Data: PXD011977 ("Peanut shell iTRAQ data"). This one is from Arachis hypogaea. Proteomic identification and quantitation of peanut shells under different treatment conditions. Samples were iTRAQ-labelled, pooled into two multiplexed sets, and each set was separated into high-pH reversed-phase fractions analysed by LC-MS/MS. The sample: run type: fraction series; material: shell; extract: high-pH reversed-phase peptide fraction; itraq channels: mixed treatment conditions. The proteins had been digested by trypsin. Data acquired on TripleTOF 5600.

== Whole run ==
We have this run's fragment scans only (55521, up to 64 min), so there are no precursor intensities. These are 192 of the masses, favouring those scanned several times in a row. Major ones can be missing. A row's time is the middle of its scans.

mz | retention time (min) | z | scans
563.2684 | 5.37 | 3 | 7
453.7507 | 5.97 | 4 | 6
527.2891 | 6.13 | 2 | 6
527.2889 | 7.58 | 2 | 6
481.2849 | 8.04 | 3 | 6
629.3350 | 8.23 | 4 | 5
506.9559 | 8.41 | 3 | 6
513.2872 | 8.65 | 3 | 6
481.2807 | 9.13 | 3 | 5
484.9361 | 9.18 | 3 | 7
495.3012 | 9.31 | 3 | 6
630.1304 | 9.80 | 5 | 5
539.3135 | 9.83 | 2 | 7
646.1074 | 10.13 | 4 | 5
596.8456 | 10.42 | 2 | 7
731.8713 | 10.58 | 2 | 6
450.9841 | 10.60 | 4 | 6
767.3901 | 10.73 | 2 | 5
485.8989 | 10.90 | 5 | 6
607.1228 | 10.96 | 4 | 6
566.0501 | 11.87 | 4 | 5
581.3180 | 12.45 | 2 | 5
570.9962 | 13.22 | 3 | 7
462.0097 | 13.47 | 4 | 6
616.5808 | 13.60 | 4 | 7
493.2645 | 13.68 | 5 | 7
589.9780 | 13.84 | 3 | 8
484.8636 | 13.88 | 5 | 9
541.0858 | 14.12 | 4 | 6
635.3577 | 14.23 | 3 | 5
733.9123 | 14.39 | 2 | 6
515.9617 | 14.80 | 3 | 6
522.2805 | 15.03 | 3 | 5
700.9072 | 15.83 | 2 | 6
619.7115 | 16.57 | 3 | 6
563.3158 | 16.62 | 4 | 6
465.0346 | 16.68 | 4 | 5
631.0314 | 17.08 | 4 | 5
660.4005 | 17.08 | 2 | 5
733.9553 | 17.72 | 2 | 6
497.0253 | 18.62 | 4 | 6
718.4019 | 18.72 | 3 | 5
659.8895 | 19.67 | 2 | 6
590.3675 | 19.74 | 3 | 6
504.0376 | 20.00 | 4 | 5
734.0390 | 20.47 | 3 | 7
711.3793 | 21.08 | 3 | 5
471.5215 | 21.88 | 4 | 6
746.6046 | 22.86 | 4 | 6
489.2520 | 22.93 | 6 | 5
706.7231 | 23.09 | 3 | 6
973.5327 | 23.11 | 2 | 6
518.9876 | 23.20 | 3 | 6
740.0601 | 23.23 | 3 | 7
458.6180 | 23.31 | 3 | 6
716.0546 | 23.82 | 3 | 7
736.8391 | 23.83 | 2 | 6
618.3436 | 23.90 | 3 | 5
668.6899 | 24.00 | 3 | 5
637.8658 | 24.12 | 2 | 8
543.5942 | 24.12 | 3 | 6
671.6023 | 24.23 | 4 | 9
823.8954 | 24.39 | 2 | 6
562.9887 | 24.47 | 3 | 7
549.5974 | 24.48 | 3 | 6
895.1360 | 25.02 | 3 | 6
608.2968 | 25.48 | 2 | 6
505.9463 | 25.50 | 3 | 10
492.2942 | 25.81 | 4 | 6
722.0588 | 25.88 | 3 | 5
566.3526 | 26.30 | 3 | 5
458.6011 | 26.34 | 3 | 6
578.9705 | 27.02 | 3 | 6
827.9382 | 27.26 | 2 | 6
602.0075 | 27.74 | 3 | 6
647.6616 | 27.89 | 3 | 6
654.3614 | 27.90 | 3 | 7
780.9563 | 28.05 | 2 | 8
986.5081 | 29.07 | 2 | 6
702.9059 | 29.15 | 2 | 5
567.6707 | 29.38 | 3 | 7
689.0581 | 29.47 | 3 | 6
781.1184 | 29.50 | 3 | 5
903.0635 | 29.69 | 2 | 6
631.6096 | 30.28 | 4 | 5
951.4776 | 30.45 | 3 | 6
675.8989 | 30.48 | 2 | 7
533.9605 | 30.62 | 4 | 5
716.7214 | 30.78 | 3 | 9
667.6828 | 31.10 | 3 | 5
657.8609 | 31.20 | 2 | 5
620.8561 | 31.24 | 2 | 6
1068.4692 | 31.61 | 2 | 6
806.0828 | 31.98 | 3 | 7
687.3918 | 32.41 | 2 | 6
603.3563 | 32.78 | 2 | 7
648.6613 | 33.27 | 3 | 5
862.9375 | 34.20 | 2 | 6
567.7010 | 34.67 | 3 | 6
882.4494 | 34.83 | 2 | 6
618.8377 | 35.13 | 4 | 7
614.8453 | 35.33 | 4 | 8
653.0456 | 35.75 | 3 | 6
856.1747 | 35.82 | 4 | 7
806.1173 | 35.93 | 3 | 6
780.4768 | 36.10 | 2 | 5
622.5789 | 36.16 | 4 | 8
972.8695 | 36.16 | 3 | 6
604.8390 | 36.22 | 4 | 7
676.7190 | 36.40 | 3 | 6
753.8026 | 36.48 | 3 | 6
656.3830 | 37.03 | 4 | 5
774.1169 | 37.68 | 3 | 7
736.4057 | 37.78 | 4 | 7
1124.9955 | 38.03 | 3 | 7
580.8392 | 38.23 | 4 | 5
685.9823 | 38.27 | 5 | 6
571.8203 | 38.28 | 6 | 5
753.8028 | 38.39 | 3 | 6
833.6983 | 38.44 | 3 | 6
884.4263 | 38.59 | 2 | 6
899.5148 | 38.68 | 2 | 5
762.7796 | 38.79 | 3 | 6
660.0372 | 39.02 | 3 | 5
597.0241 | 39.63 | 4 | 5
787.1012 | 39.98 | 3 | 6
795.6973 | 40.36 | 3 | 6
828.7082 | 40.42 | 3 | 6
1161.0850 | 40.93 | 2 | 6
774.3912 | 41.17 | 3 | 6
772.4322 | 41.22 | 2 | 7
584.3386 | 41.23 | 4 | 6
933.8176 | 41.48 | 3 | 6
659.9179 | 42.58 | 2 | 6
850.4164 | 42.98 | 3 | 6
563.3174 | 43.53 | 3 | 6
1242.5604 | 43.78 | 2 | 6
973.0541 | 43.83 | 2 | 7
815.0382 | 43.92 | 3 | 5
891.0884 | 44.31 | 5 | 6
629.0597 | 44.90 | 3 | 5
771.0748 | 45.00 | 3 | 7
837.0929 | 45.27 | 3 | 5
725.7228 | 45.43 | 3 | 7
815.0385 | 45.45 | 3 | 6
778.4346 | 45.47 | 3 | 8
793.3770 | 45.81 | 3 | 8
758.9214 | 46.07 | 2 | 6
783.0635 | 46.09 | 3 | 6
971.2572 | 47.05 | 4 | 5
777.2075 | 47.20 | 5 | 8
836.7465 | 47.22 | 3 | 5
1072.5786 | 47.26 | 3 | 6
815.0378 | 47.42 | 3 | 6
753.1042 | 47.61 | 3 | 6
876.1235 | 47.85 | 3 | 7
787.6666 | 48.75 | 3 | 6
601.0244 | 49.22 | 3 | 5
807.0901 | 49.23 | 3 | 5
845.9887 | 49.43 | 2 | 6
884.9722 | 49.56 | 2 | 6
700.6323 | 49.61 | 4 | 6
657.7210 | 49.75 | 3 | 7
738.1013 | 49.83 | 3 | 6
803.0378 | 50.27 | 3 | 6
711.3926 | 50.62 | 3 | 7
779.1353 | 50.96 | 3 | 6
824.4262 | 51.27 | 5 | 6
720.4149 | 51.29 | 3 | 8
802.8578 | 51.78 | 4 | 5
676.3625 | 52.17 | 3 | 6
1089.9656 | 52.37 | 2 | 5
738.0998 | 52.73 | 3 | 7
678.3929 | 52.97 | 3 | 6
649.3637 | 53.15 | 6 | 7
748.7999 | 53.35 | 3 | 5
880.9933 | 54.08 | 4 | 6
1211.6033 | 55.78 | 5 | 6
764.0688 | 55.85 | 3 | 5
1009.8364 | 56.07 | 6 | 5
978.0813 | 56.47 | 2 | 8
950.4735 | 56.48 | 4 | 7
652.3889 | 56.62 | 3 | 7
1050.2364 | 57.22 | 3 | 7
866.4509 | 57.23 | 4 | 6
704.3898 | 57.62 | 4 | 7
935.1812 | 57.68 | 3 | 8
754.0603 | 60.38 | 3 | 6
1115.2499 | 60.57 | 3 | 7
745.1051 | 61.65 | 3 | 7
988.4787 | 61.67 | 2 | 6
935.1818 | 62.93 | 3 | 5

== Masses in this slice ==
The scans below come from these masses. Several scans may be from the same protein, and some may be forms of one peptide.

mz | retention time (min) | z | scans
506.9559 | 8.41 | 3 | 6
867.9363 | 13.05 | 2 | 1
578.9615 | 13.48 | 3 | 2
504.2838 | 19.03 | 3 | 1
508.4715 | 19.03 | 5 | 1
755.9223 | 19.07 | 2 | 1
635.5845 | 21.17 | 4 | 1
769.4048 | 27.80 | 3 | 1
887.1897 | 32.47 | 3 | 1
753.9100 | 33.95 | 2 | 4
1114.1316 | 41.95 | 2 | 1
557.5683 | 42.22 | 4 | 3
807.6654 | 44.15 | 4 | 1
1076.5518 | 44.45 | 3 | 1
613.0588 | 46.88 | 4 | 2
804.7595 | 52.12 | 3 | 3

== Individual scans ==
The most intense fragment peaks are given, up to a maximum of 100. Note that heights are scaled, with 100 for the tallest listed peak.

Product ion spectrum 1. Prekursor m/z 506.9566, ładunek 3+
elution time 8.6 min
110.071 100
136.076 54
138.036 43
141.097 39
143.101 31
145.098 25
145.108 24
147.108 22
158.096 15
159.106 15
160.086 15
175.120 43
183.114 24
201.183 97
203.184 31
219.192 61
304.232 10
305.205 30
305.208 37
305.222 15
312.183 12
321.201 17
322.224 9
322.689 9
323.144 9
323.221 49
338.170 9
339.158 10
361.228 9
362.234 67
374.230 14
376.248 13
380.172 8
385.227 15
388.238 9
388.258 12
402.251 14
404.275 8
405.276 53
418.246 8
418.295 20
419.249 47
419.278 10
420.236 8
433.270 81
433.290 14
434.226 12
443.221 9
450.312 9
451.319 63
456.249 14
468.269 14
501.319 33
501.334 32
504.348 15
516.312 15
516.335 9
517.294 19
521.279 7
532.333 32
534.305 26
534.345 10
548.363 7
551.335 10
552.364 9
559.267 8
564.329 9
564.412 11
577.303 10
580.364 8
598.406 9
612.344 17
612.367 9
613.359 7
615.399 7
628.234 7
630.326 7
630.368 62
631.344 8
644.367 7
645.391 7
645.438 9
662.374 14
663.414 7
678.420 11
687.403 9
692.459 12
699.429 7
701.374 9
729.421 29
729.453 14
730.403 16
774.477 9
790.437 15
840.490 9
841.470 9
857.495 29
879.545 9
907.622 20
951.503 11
Best hit: (itraq8)-GATQQVEVQVR (0.99)
Ions assigned:
y(1) 175.120
b(1) 362.234
y(3) 402.251
a(2) 405.276
y(7)-H2O++ 420.236
b(2) 433.270
int(QVEV) 456.249
y(4) 501.319
b(3)-H2O 516.312
y(5)-H2O 612.344
y(5) 630.368
b(4)-H2O 644.367
b(4) 662.374
y(6) 729.421
b(5) 790.437
y(7) 857.495

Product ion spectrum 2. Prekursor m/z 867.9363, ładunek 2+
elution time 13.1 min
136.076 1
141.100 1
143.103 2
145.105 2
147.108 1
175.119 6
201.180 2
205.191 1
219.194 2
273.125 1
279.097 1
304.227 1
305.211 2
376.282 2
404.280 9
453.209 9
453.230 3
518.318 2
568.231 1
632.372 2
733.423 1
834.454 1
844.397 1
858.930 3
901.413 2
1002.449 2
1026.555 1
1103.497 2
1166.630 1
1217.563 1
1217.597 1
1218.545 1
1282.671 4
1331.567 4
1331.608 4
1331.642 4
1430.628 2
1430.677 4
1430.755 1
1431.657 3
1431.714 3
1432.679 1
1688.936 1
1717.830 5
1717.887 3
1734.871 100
Best hit: (itraq8)-VNNTTGYIDYDR (0.99)
Ions assigned:
immonium Y 136.076
y(1) 175.119
y(2)-NH3 273.125
intact tag 305.211
a(1) 376.282
b(1) 404.280
y(3) 453.209
b(2) 518.318
y(4) 568.231
b(3) 632.372
b(4) 733.423
b(5) 834.454
y(6) 844.397
precursor-H2O++ 858.930
y(7) 901.413
y(8) 1002.449
y(9) 1103.497
y(10) 1217.563
b(9) 1282.671
y(11) 1331.567

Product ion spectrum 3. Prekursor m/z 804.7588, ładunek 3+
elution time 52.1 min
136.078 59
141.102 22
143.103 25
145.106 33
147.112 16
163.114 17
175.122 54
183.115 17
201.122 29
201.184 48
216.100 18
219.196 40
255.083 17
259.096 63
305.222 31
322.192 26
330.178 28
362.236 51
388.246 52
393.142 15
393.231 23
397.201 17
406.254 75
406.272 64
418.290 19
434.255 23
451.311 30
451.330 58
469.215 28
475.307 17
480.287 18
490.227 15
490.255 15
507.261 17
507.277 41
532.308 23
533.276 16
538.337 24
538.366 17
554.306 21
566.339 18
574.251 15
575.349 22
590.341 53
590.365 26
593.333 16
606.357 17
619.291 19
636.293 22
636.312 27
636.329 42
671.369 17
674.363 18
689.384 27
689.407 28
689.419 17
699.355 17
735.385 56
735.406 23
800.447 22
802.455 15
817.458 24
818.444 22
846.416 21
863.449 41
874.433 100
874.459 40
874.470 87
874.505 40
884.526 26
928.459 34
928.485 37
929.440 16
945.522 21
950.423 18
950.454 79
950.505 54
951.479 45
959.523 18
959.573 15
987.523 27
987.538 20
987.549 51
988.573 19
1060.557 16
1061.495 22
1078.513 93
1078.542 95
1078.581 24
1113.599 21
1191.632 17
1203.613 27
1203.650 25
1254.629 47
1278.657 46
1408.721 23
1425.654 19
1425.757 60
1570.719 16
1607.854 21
Best hit: (itraq8)-TPAN(deam)QGIFSIQSQVENAFR (0.85)
Ions assigned:
y(1) 175.122
y(2) 322.192
y(3) 393.231
b(1) 406.254
y(4)-NH3 490.255
y(4) 507.261
y(5)-NH3 619.291
y(5) 636.312
b(4)-H2O 671.369
b(4) 689.384
y(6) 735.385
b(5) 817.458
y(7)-NH3 846.416
y(7) 863.449
b(6) 874.459
y(8) 950.454
b(7) 987.538
y(9)-NH3 1061.495
y(9) 1078.542
y(10) 1191.632
b(9)-H2O 1203.613
y(11) 1278.657
y(12)-NH3 1408.721

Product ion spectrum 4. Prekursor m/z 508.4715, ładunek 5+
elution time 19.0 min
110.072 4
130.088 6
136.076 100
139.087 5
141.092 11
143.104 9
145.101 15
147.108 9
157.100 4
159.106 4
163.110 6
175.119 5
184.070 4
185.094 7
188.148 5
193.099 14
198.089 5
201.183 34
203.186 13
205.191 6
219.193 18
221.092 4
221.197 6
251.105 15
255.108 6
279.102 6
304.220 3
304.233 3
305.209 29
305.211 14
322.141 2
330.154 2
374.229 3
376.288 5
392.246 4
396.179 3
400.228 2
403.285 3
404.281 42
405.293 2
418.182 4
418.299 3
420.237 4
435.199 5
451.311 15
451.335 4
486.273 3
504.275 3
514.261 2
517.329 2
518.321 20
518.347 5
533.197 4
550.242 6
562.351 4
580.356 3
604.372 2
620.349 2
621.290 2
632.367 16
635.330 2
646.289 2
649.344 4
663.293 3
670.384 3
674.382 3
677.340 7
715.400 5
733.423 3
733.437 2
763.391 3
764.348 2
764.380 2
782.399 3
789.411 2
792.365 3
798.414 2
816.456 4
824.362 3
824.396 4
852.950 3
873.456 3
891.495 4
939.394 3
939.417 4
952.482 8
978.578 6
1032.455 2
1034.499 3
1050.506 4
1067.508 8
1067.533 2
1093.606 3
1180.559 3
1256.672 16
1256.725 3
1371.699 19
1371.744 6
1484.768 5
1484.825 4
Against scan 2, this peptide measures about 803.46 Da heavier. The peaks in common include scan 2's b(1), b(2), b(3) and b(4). Moved by the same mass: scan 2's y(1) to 978.578 (y(5) here), y(3) to 1256.672 (y(7) here), y(4) to 1371.699 (y(8) here).
Best hit: (itraq8)-VNNTTGYIDYDRLEEK(itraq8) (0.99)
Ions assigned:
immonium Y 136.076
intact tag 305.211
a(1) 376.288
b(1) 404.281
int(YDR) 435.199
y(1) 451.311
int(DRLE) 514.261
b(2) 518.321
y(2)-H2O 562.351
y(2) 580.356
a(3) 604.372
b(3) 632.367
precursor++++ 635.330
y(8)-H2O++ 677.340
b(4)-H2O 715.400
b(4) 733.423
b(5)-H2O 816.456
y(11)++ 852.950
b(6)-H2O 873.456
b(6) 891.495
y(5) 978.578
y(6) 1093.606
y(7) 1256.672
y(8) 1371.699
y(9) 1484.768

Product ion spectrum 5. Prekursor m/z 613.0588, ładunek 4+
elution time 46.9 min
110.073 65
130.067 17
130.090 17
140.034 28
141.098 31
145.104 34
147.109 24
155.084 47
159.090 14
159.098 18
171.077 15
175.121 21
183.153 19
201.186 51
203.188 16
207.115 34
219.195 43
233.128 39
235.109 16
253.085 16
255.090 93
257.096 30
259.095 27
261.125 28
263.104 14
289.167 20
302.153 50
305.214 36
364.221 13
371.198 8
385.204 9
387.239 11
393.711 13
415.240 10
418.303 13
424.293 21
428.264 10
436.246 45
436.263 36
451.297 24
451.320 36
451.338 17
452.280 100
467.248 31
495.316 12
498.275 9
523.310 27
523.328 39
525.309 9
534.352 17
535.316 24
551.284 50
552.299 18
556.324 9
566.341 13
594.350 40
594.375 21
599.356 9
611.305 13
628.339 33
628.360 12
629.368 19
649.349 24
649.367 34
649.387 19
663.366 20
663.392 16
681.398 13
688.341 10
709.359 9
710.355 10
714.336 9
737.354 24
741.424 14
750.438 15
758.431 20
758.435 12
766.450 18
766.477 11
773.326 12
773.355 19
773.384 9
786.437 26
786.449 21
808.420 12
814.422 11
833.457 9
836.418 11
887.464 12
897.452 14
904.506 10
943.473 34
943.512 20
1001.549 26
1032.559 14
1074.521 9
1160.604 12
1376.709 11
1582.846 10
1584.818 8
Best hit: (itraq8)-FAASFDMPGFLM(ox)SEM(ox)K(itraq8) (0.95)
Ions assigned:
a(1) 424.293
y(1) 451.320
b(1) 452.280
a(2) 495.316
b(2) 523.310
y(2)-CH4SO 534.352
b(3) 594.350
y(7)++ 611.305
b(4)-H2O 663.366
y(3)-CH4SO 663.392
b(4) 681.398
y(9)++ 688.341
y(3)-NH3 710.355
y(4) 814.422
y(5)-CH4SO 897.452
b(6) 943.473
b(7) 1074.521
Another precursor seems to contribute: (itraq8)-MDWVPYIPLENR (3+, m/z 612.99): y(5) 628.339, b(3) 737.354, y(6) 741.424, b(4) 836.418

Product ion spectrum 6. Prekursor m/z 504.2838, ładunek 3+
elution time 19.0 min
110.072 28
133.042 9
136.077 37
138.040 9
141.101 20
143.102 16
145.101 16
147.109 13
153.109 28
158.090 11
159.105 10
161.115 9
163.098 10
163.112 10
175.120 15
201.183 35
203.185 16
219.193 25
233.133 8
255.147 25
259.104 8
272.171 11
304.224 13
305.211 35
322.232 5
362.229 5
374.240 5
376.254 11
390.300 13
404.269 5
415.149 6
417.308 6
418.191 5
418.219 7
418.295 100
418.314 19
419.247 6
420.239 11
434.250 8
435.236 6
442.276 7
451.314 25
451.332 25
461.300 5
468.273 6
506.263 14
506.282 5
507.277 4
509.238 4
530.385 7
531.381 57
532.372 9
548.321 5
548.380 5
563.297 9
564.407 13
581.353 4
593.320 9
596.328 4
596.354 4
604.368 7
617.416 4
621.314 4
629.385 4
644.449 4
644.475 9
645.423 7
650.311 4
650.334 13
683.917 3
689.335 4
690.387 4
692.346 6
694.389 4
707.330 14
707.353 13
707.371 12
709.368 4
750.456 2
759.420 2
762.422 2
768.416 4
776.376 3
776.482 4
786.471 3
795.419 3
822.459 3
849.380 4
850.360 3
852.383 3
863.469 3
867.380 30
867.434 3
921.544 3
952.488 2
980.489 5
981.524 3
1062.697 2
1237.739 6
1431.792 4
Best hit: (itraq8)-LIIC(cam)GGSAYPR (0.98)
Ions assigned:
immonium Y 136.077
y(1)-NH3 158.090
y(1) 175.120
y(2)-NH3 255.147
y(2) 272.171
a(1) 390.300
b(1) 418.295
y(3) 435.236
y(4) 506.282
b(2) 531.381
b(3) 644.475
y(6) 650.334
y(7)-H2O 689.335
y(7) 707.353
b(4)-H2O 786.471
y(8)-H2O 849.380
y(8)-NH3 850.360
y(8) 867.380

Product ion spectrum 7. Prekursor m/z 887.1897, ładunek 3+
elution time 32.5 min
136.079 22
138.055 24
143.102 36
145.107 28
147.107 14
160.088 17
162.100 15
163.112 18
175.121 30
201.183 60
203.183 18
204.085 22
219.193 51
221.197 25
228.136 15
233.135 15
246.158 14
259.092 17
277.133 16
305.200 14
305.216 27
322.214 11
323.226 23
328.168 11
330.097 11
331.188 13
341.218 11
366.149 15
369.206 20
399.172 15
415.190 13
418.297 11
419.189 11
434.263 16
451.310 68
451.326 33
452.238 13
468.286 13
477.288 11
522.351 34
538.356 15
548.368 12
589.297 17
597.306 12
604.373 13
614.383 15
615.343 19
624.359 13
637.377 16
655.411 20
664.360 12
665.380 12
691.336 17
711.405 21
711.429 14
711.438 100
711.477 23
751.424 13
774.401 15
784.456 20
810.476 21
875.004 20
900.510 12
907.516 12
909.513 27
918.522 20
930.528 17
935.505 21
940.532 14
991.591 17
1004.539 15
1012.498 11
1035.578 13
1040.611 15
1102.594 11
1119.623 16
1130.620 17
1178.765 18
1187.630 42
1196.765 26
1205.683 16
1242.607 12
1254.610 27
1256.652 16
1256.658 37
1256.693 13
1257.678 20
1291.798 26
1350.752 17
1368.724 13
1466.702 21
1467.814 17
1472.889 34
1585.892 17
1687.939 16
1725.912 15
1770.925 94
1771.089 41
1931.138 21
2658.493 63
Best hit: (itraq8)-K(itraq8)ISATSIYFESLPYK(itraq8) (0.95)
Ions assigned:
y(1) 451.310
y(2) 614.383
b(7)++ 655.411
y(3) 711.438
b(9)++ 810.476
b(10)++ 875.004
b(11)-H2O++ 909.513
b(11)++ 918.522
y(6) 1040.611
b(6) 1196.765
b(7)-H2O 1291.798
b(8) 1472.889
b(12)-H2O 1931.138

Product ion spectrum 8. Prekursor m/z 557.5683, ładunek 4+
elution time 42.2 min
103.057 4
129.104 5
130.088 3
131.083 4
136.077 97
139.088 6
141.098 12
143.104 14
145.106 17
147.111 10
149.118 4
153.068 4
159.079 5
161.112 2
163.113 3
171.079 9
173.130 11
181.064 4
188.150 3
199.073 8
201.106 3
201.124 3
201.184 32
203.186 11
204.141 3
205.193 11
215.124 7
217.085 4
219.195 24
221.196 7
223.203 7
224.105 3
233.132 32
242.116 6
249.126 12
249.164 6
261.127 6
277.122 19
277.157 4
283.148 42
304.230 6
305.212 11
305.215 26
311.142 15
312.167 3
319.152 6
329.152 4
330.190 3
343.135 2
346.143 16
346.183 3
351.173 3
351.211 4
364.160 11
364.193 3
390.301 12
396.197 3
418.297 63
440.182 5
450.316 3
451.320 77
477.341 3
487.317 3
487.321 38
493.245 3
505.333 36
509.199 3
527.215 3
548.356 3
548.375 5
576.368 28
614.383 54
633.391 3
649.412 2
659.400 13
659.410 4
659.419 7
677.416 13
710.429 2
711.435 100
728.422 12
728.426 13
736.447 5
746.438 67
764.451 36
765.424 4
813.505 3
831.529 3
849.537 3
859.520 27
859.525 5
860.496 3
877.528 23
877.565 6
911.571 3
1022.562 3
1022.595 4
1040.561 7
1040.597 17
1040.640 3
Compared with scan 7, this peptide measures about 432.30 Da lighter. The peaks in common include scan 7's y(1), y(2) and y(3). Moved by the same mass: that scan's b(6) to 764.451 (b(5) here), b(8) to 1040.597 (b(7) here).
Best hit: (itraq8)-ISATSIYFESLPYK(itraq8) (0.99)
Ions assigned:
immonium Y 136.077
int(SI-CO) 173.130
int(SI) 201.124
int(FE-CO) 249.126
int(PY) 261.127
int(FE) 277.122
int(IY) 277.157
int(YF-CO) 283.148
intact tag 305.215
int(YF) 311.142
a(1) 390.301
b(1) 418.297
int(YFE) 440.182
y(1) 451.320
a(2) 477.341
b(2)-H2O 487.317
b(2) 505.333
int(YFES) 527.215
a(3) 548.375
b(3) 576.368
y(2) 614.383
b(4)-H2O 659.400
b(4) 677.416
y(3) 711.435
b(5)-H2O 746.438
b(5) 764.451
a(6) 849.537
b(6)-H2O 859.520
b(6) 877.528
b(7)-H2O 1022.595
b(7) 1040.597

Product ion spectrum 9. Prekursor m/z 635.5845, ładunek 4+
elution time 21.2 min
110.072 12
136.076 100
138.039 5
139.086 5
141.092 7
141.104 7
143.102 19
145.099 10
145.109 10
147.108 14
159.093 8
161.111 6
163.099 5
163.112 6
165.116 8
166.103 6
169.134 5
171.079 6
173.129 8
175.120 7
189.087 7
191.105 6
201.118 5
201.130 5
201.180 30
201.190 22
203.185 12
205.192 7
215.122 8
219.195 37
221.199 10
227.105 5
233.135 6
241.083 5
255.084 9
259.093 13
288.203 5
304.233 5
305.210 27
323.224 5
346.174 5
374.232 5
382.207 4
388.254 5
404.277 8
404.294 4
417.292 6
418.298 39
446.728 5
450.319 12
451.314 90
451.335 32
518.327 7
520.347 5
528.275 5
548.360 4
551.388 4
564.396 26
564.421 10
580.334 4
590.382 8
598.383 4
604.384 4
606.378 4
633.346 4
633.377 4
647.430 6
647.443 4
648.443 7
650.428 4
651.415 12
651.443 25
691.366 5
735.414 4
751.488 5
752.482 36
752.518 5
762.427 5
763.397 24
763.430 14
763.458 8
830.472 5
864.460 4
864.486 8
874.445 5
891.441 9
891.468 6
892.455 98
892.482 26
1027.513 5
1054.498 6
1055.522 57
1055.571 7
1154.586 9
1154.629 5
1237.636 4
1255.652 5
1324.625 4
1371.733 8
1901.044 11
Against scan 4, this peptide measures about 0.99 Da heavier. Shared peaks include that scan's b(1) and y(1). Shifted by that mass: scan 4's b(3) to 633.346.
Best hit: (itraq8)-VNN(deam)TTGYIDYDRLEEK(itraq8) (0.60); alternatively (itraq8)-VN(deam)NTTGYIDYDRLEEK(itraq8) (0.10)
Localization is not certain.
Ions assigned (best match):
immonium Y 136.076
intact tag 305.210
b(1) 404.277
y(1) 451.314
int(RLEE) 528.275
b(3) 633.346
a(6) 864.460
b(6)-H2O 874.445
b(6) 892.455
b(7) 1055.522

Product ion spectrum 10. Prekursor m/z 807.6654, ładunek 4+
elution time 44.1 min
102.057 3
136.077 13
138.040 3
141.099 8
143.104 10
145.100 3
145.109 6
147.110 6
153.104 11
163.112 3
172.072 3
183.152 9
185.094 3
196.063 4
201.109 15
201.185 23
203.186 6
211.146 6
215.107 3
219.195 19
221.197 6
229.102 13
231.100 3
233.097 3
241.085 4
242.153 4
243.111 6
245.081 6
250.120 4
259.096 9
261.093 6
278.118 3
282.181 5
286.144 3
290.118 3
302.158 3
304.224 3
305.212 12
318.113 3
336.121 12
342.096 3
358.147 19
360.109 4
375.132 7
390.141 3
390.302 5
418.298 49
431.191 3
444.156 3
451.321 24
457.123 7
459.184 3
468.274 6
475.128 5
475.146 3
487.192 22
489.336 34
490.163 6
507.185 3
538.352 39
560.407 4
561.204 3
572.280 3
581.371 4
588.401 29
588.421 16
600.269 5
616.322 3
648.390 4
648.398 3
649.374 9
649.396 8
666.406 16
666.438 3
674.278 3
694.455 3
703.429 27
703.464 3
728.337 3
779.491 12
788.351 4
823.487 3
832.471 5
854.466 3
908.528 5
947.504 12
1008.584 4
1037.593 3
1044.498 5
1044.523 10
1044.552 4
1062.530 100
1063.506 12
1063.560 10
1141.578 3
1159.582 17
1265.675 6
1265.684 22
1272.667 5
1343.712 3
Best hit: (itraq8)-LAVDEDDPLAGNYGDIPMEELQSK(itraq8) (0.99)
Ions assigned:
immonium E 102.057
immonium Y 136.077
int(GN) 172.072
int(PL-CO) 183.152
int(PL) 211.146
int(PM) 229.102
int(ME-CO) 233.097
int(AGN) 243.111
int(ME) 261.093
int(PLA) 282.181
intact tag 305.212
int(YGD) 336.121
int(PME) 358.147
a(1) 390.302
b(1) 418.298
y(1) 451.321
b(2) 489.336
y(2) 538.352
a(3) 560.407
b(3) 588.401
int(PMEEL) 600.269
y(3)-H2O 648.398
y(3)-NH3 649.374
y(3) 666.406
b(4) 703.429
y(4) 779.491
b(5) 832.471
y(5) 908.528
b(6) 947.504
y(6) 1037.593
b(7)-H2O 1044.523
b(7) 1062.530
b(8)-H2O 1141.578
b(8) 1159.582
y(8) 1265.675
b(9) 1272.667
b(10) 1343.712

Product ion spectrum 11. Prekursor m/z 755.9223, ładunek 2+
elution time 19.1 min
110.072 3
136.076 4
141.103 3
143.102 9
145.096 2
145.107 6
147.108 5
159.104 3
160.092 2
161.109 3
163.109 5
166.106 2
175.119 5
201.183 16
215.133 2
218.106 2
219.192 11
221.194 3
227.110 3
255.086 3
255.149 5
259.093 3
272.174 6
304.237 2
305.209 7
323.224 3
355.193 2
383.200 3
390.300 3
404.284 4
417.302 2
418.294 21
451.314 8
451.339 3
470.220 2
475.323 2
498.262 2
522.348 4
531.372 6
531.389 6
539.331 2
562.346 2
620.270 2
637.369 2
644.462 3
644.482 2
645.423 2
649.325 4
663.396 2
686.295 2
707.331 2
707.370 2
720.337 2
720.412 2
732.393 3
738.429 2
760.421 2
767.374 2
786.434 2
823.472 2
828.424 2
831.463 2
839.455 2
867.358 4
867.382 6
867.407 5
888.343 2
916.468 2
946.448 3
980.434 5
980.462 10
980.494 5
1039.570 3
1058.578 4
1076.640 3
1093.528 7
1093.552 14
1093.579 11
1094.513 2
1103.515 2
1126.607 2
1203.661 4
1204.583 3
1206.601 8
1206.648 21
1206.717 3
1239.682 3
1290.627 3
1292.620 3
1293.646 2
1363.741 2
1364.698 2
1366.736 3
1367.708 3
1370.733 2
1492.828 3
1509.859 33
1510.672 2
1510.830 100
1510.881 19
The same neutral mass as scan 6, at another charge and at about the same time. Shared peaks include that scan's b(1), b(2), b(3), y(1), y(2) and y(8).
Best hit: (itraq8)-LIIC(cam)GGSAYPR (0.98)
Ions assigned:
immonium Y 136.076
y(1) 175.119
y(2)-NH3 255.149
y(2) 272.174
a(1) 390.300
b(1) 418.294
b(2) 531.389
b(3) 644.462
y(8) 867.382
y(9) 980.462
b(8)-H2O 1058.578
y(10) 1093.552
b(9) 1239.682

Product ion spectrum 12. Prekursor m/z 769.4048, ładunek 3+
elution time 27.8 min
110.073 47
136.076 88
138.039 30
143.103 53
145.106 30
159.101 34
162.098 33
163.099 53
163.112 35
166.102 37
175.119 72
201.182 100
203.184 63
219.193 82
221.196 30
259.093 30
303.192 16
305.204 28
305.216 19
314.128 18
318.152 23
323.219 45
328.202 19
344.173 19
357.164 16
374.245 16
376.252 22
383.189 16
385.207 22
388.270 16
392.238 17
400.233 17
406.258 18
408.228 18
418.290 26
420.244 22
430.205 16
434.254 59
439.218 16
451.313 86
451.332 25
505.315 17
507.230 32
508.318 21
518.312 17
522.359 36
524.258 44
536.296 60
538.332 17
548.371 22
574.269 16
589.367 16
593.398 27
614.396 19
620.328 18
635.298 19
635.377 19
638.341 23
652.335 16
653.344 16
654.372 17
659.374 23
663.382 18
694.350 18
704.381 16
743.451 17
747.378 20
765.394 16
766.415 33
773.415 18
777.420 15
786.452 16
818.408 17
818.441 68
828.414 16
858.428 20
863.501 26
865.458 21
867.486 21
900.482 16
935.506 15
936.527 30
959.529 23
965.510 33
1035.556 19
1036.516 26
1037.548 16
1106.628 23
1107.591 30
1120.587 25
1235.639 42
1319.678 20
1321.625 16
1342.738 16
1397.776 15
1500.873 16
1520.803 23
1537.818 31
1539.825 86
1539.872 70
Best hit: (itraq8)-SGSPANFAAYTAVLQPHDR (0.99)
Ions assigned:
immonium H 110.073
immonium Y 136.076
y(1) 175.119
y(5)-NH3++ 318.152
b(1) 392.238
y(4)-NH3 507.230
y(4) 524.258
b(3) 536.296
y(5)-NH3 635.298
b(5) 704.381
y(6)-H2O 747.378
y(6) 765.394
b(6) 818.441
y(15)-H2O++ 828.414
y(8) 935.506
b(7) 965.510
b(9) 1107.591

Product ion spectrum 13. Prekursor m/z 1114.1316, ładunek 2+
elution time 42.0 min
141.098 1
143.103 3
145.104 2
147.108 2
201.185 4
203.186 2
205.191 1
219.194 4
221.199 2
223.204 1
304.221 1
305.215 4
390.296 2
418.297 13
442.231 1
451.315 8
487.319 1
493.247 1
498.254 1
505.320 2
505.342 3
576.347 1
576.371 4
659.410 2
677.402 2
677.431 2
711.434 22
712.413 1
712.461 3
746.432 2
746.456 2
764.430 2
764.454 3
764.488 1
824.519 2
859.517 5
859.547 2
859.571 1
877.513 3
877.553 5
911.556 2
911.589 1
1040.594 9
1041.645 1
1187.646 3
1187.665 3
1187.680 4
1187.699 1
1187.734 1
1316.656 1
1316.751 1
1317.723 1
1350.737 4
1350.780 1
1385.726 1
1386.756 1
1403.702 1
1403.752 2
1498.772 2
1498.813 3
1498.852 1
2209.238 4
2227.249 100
Same neutral mass as scan 8, at another charge and at about the same time. Shared peaks include that scan's b(2), b(3), b(4), b(5), b(6), b(7), y(1) and y(3).
Best hit: (itraq8)-ISATSIYFESLPYK(itraq8) (0.99)
Ions assigned:
intact tag 305.215
a(1) 390.296
b(1) 418.297
y(1) 451.315
b(2)-H2O 487.319
b(2) 505.320
b(3) 576.371
b(4)-H2O 659.410
b(4) 677.402
y(3) 711.434
b(5)-H2O 746.432
b(5) 764.454
y(4) 824.519
b(6)-H2O 859.517
b(6) 877.513
y(5) 911.556
b(7) 1040.594
b(8) 1187.665
y(8) 1350.737
b(10)-H2O 1385.726
b(10) 1403.752
b(11)-H2O 1498.813
precursor 2227.249

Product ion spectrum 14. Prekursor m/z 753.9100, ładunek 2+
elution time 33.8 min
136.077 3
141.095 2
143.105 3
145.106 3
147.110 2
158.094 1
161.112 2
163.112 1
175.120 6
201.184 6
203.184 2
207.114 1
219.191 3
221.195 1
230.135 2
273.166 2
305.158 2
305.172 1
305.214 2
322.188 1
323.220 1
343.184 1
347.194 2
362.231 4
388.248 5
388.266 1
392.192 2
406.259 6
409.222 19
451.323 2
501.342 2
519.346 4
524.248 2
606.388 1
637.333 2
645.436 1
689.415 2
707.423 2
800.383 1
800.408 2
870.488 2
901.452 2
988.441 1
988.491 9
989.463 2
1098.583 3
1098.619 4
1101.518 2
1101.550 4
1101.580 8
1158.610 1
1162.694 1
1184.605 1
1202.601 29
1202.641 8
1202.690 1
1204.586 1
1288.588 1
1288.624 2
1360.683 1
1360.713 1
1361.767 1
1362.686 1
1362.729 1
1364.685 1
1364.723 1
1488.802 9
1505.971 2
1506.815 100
Best hit: (itraq8)-TISTYIDSFR (0.99)
Ions assigned:
immonium Y 136.077
y(1)-NH3 158.094
y(1) 175.120
y(2)-NH3 305.158
intact tag 305.214
y(2) 322.188
y(3)-NH3 392.192
b(1) 406.259
y(3) 409.222
b(2)-H2O 501.342
b(2) 519.346
y(4) 524.248
b(3) 606.388
y(5) 637.333
b(4)-H2O 689.415
b(4) 707.423
y(6) 800.383
b(5) 870.488
y(7) 901.452
y(8) 988.491
b(7) 1098.583
y(9) 1101.550
precursor 1506.815

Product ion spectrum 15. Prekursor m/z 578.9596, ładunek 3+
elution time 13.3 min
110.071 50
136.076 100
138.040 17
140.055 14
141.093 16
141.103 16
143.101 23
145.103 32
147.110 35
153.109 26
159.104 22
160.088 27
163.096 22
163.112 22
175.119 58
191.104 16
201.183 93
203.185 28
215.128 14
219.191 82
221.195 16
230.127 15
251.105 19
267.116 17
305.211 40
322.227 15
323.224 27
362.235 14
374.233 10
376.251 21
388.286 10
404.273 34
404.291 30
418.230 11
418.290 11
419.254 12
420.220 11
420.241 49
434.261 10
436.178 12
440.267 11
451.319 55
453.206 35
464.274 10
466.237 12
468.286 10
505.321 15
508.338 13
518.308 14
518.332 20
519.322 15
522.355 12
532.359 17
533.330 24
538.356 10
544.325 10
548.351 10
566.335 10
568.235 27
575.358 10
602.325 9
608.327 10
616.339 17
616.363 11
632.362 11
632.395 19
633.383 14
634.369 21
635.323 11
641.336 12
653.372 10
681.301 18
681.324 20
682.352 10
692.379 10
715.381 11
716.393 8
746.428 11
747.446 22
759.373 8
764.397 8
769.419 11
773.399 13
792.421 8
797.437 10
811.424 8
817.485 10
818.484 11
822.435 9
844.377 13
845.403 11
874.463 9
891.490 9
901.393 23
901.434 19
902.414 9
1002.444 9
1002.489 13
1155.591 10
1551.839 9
Same neutral mass as scan 2, at another charge and at about the same time. Shared peaks include scan 2's b(1), b(3), y(1), y(3), y(4), y(7) and y(8).
Best hit: (itraq8)-VNNTTGYIDYDR (0.99)
Ions assigned:
immonium Y 136.076
y(1) 175.119
intact tag 305.211
b(1) 404.273
y(3)-NH3 436.178
y(3) 453.206
b(2) 518.332
y(4) 568.235
b(3) 632.362
y(5) 681.324
b(4)-NH3 716.393
y(6) 844.377
b(6)-NH3 874.463
b(6) 891.490
y(7) 901.393
y(8) 1002.444

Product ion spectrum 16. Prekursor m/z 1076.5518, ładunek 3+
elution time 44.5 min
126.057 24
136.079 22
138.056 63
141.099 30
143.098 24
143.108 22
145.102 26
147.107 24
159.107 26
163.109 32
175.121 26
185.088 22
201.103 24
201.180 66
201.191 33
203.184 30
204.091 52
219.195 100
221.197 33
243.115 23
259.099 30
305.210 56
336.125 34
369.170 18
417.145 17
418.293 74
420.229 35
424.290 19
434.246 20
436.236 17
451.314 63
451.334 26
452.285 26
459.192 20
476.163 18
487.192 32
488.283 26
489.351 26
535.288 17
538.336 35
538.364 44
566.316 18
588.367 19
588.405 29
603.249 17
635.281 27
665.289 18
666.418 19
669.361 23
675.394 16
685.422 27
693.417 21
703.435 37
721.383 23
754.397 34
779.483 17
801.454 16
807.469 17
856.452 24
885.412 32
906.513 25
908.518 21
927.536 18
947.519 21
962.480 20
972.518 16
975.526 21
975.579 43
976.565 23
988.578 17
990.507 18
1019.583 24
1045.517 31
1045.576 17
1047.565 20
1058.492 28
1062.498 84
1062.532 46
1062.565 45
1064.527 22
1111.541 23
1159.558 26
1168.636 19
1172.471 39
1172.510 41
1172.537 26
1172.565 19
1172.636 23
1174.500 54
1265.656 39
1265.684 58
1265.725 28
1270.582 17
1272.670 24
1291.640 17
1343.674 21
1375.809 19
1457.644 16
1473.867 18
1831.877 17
Same neutral mass as scan 10, at another charge and at about the same time. Recurring here: that scan's b(7), b(8), b(9), y(1), y(3), y(4), y(5) and y(8).
Best hit: (itraq8)-LAVDEDDPLAGNYGDIPMEELQSK(itraq8) (0.99)
Ions assigned:
immonium Y 136.079
b(1) 418.293
y(1) 451.314
b(3) 588.405
y(3) 666.418
b(4)-H2O 685.422
b(4) 703.435
y(4) 779.483
y(5) 908.518
y(6)-H2O 1019.583
b(7) 1062.532
b(8) 1159.558
y(7) 1168.636
y(8) 1265.684
b(9) 1272.670
b(10) 1343.674
b(15)-H2O 1831.877

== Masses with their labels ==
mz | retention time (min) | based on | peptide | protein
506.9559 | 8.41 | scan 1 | (itraq8)-GATQQVEVQVR | aspartate--tRNA ligase (A0A445CWQ9)
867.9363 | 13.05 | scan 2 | (itraq8)-VNNTTGYIDYDR | Serine hydroxymethyltransferase (A0A444ZRW6)
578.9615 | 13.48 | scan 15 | (itraq8)-VNNTTGYIDYDR | Serine hydroxymethyltransferase (A0A444ZRW6)
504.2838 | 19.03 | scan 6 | (itraq8)-LIIC(cam)GGSAYPR | Serine hydroxymethyltransferase (A0A444ZRW6)
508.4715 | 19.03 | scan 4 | (itraq8)-VNNTTGYIDYDRLEEK(itraq8) | Serine hydroxymethyltransferase (A0A444ZRW6)
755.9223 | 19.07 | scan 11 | (itraq8)-LIIC(cam)GGSAYPR | Serine hydroxymethyltransferase (A0A444ZRW6)
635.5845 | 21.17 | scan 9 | (itraq8)-VNN(deam)TTGYIDYDRLEEK(itraq8) (uncertain) | Serine hydroxymethyltransferase (A0A444ZRW6), if the peptide is right
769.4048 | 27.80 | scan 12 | (itraq8)-SGSPANFAAYTAVLQPHDR | Serine hydroxymethyltransferase (A0A444ZRW6)
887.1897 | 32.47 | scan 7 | (itraq8)-K(itraq8)ISATSIYFESLPYK(itraq8) | Serine hydroxymethyltransferase (A0A444ZRW6)
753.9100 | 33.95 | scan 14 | (itraq8)-TISTYIDSFR | aspartate--tRNA ligase (A0A445CWQ9)
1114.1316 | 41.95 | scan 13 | (itraq8)-ISATSIYFESLPYK(itraq8) | Serine hydroxymethyltransferase (A0A444ZRW6)
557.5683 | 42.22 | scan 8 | (itraq8)-ISATSIYFESLPYK(itraq8) | Serine hydroxymethyltransferase (A0A444ZRW6)
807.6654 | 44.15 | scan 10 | (itraq8)-LAVDEDDPLAGNYGDIPMEELQSK(itraq8) | aspartate--tRNA ligase (A0A445CWQ9)
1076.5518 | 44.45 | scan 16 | (itraq8)-LAVDEDDPLAGNYGDIPMEELQSK(itraq8) | aspartate--tRNA ligase (A0A445CWQ9)
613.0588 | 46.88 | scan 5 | (itraq8)-FAASFDMPGFLM(ox)SEM(ox)K(itraq8) | Serine hydroxymethyltransferase (A0A444ZRW6)
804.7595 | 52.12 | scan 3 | (itraq8)-TPAN(deam)QGIFSIQSQVENAFR | aspartate--tRNA ligase (A0A445CWQ9)

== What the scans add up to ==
- Scans 1, 3, 10, 14 and 16: 4 peptides of aspartate--tRNA ligase (Ahy_A06g030553, A0A445CWQ9). These scans cover residues 53-76, 170-180, 234-252 and 496-505 of its 546 residues.
- Scans 2, 4, 5, 6, 7, 8, 11, 12, 13 and 15: 7 peptides of Serine hydroxymethyltransferase (Ahy_B03g061764, A0A444ZRW6). These scans cover residues 105-123, 146-176, 184-194 and 456-471 of its 474 residues. Scan 9 may belong here too.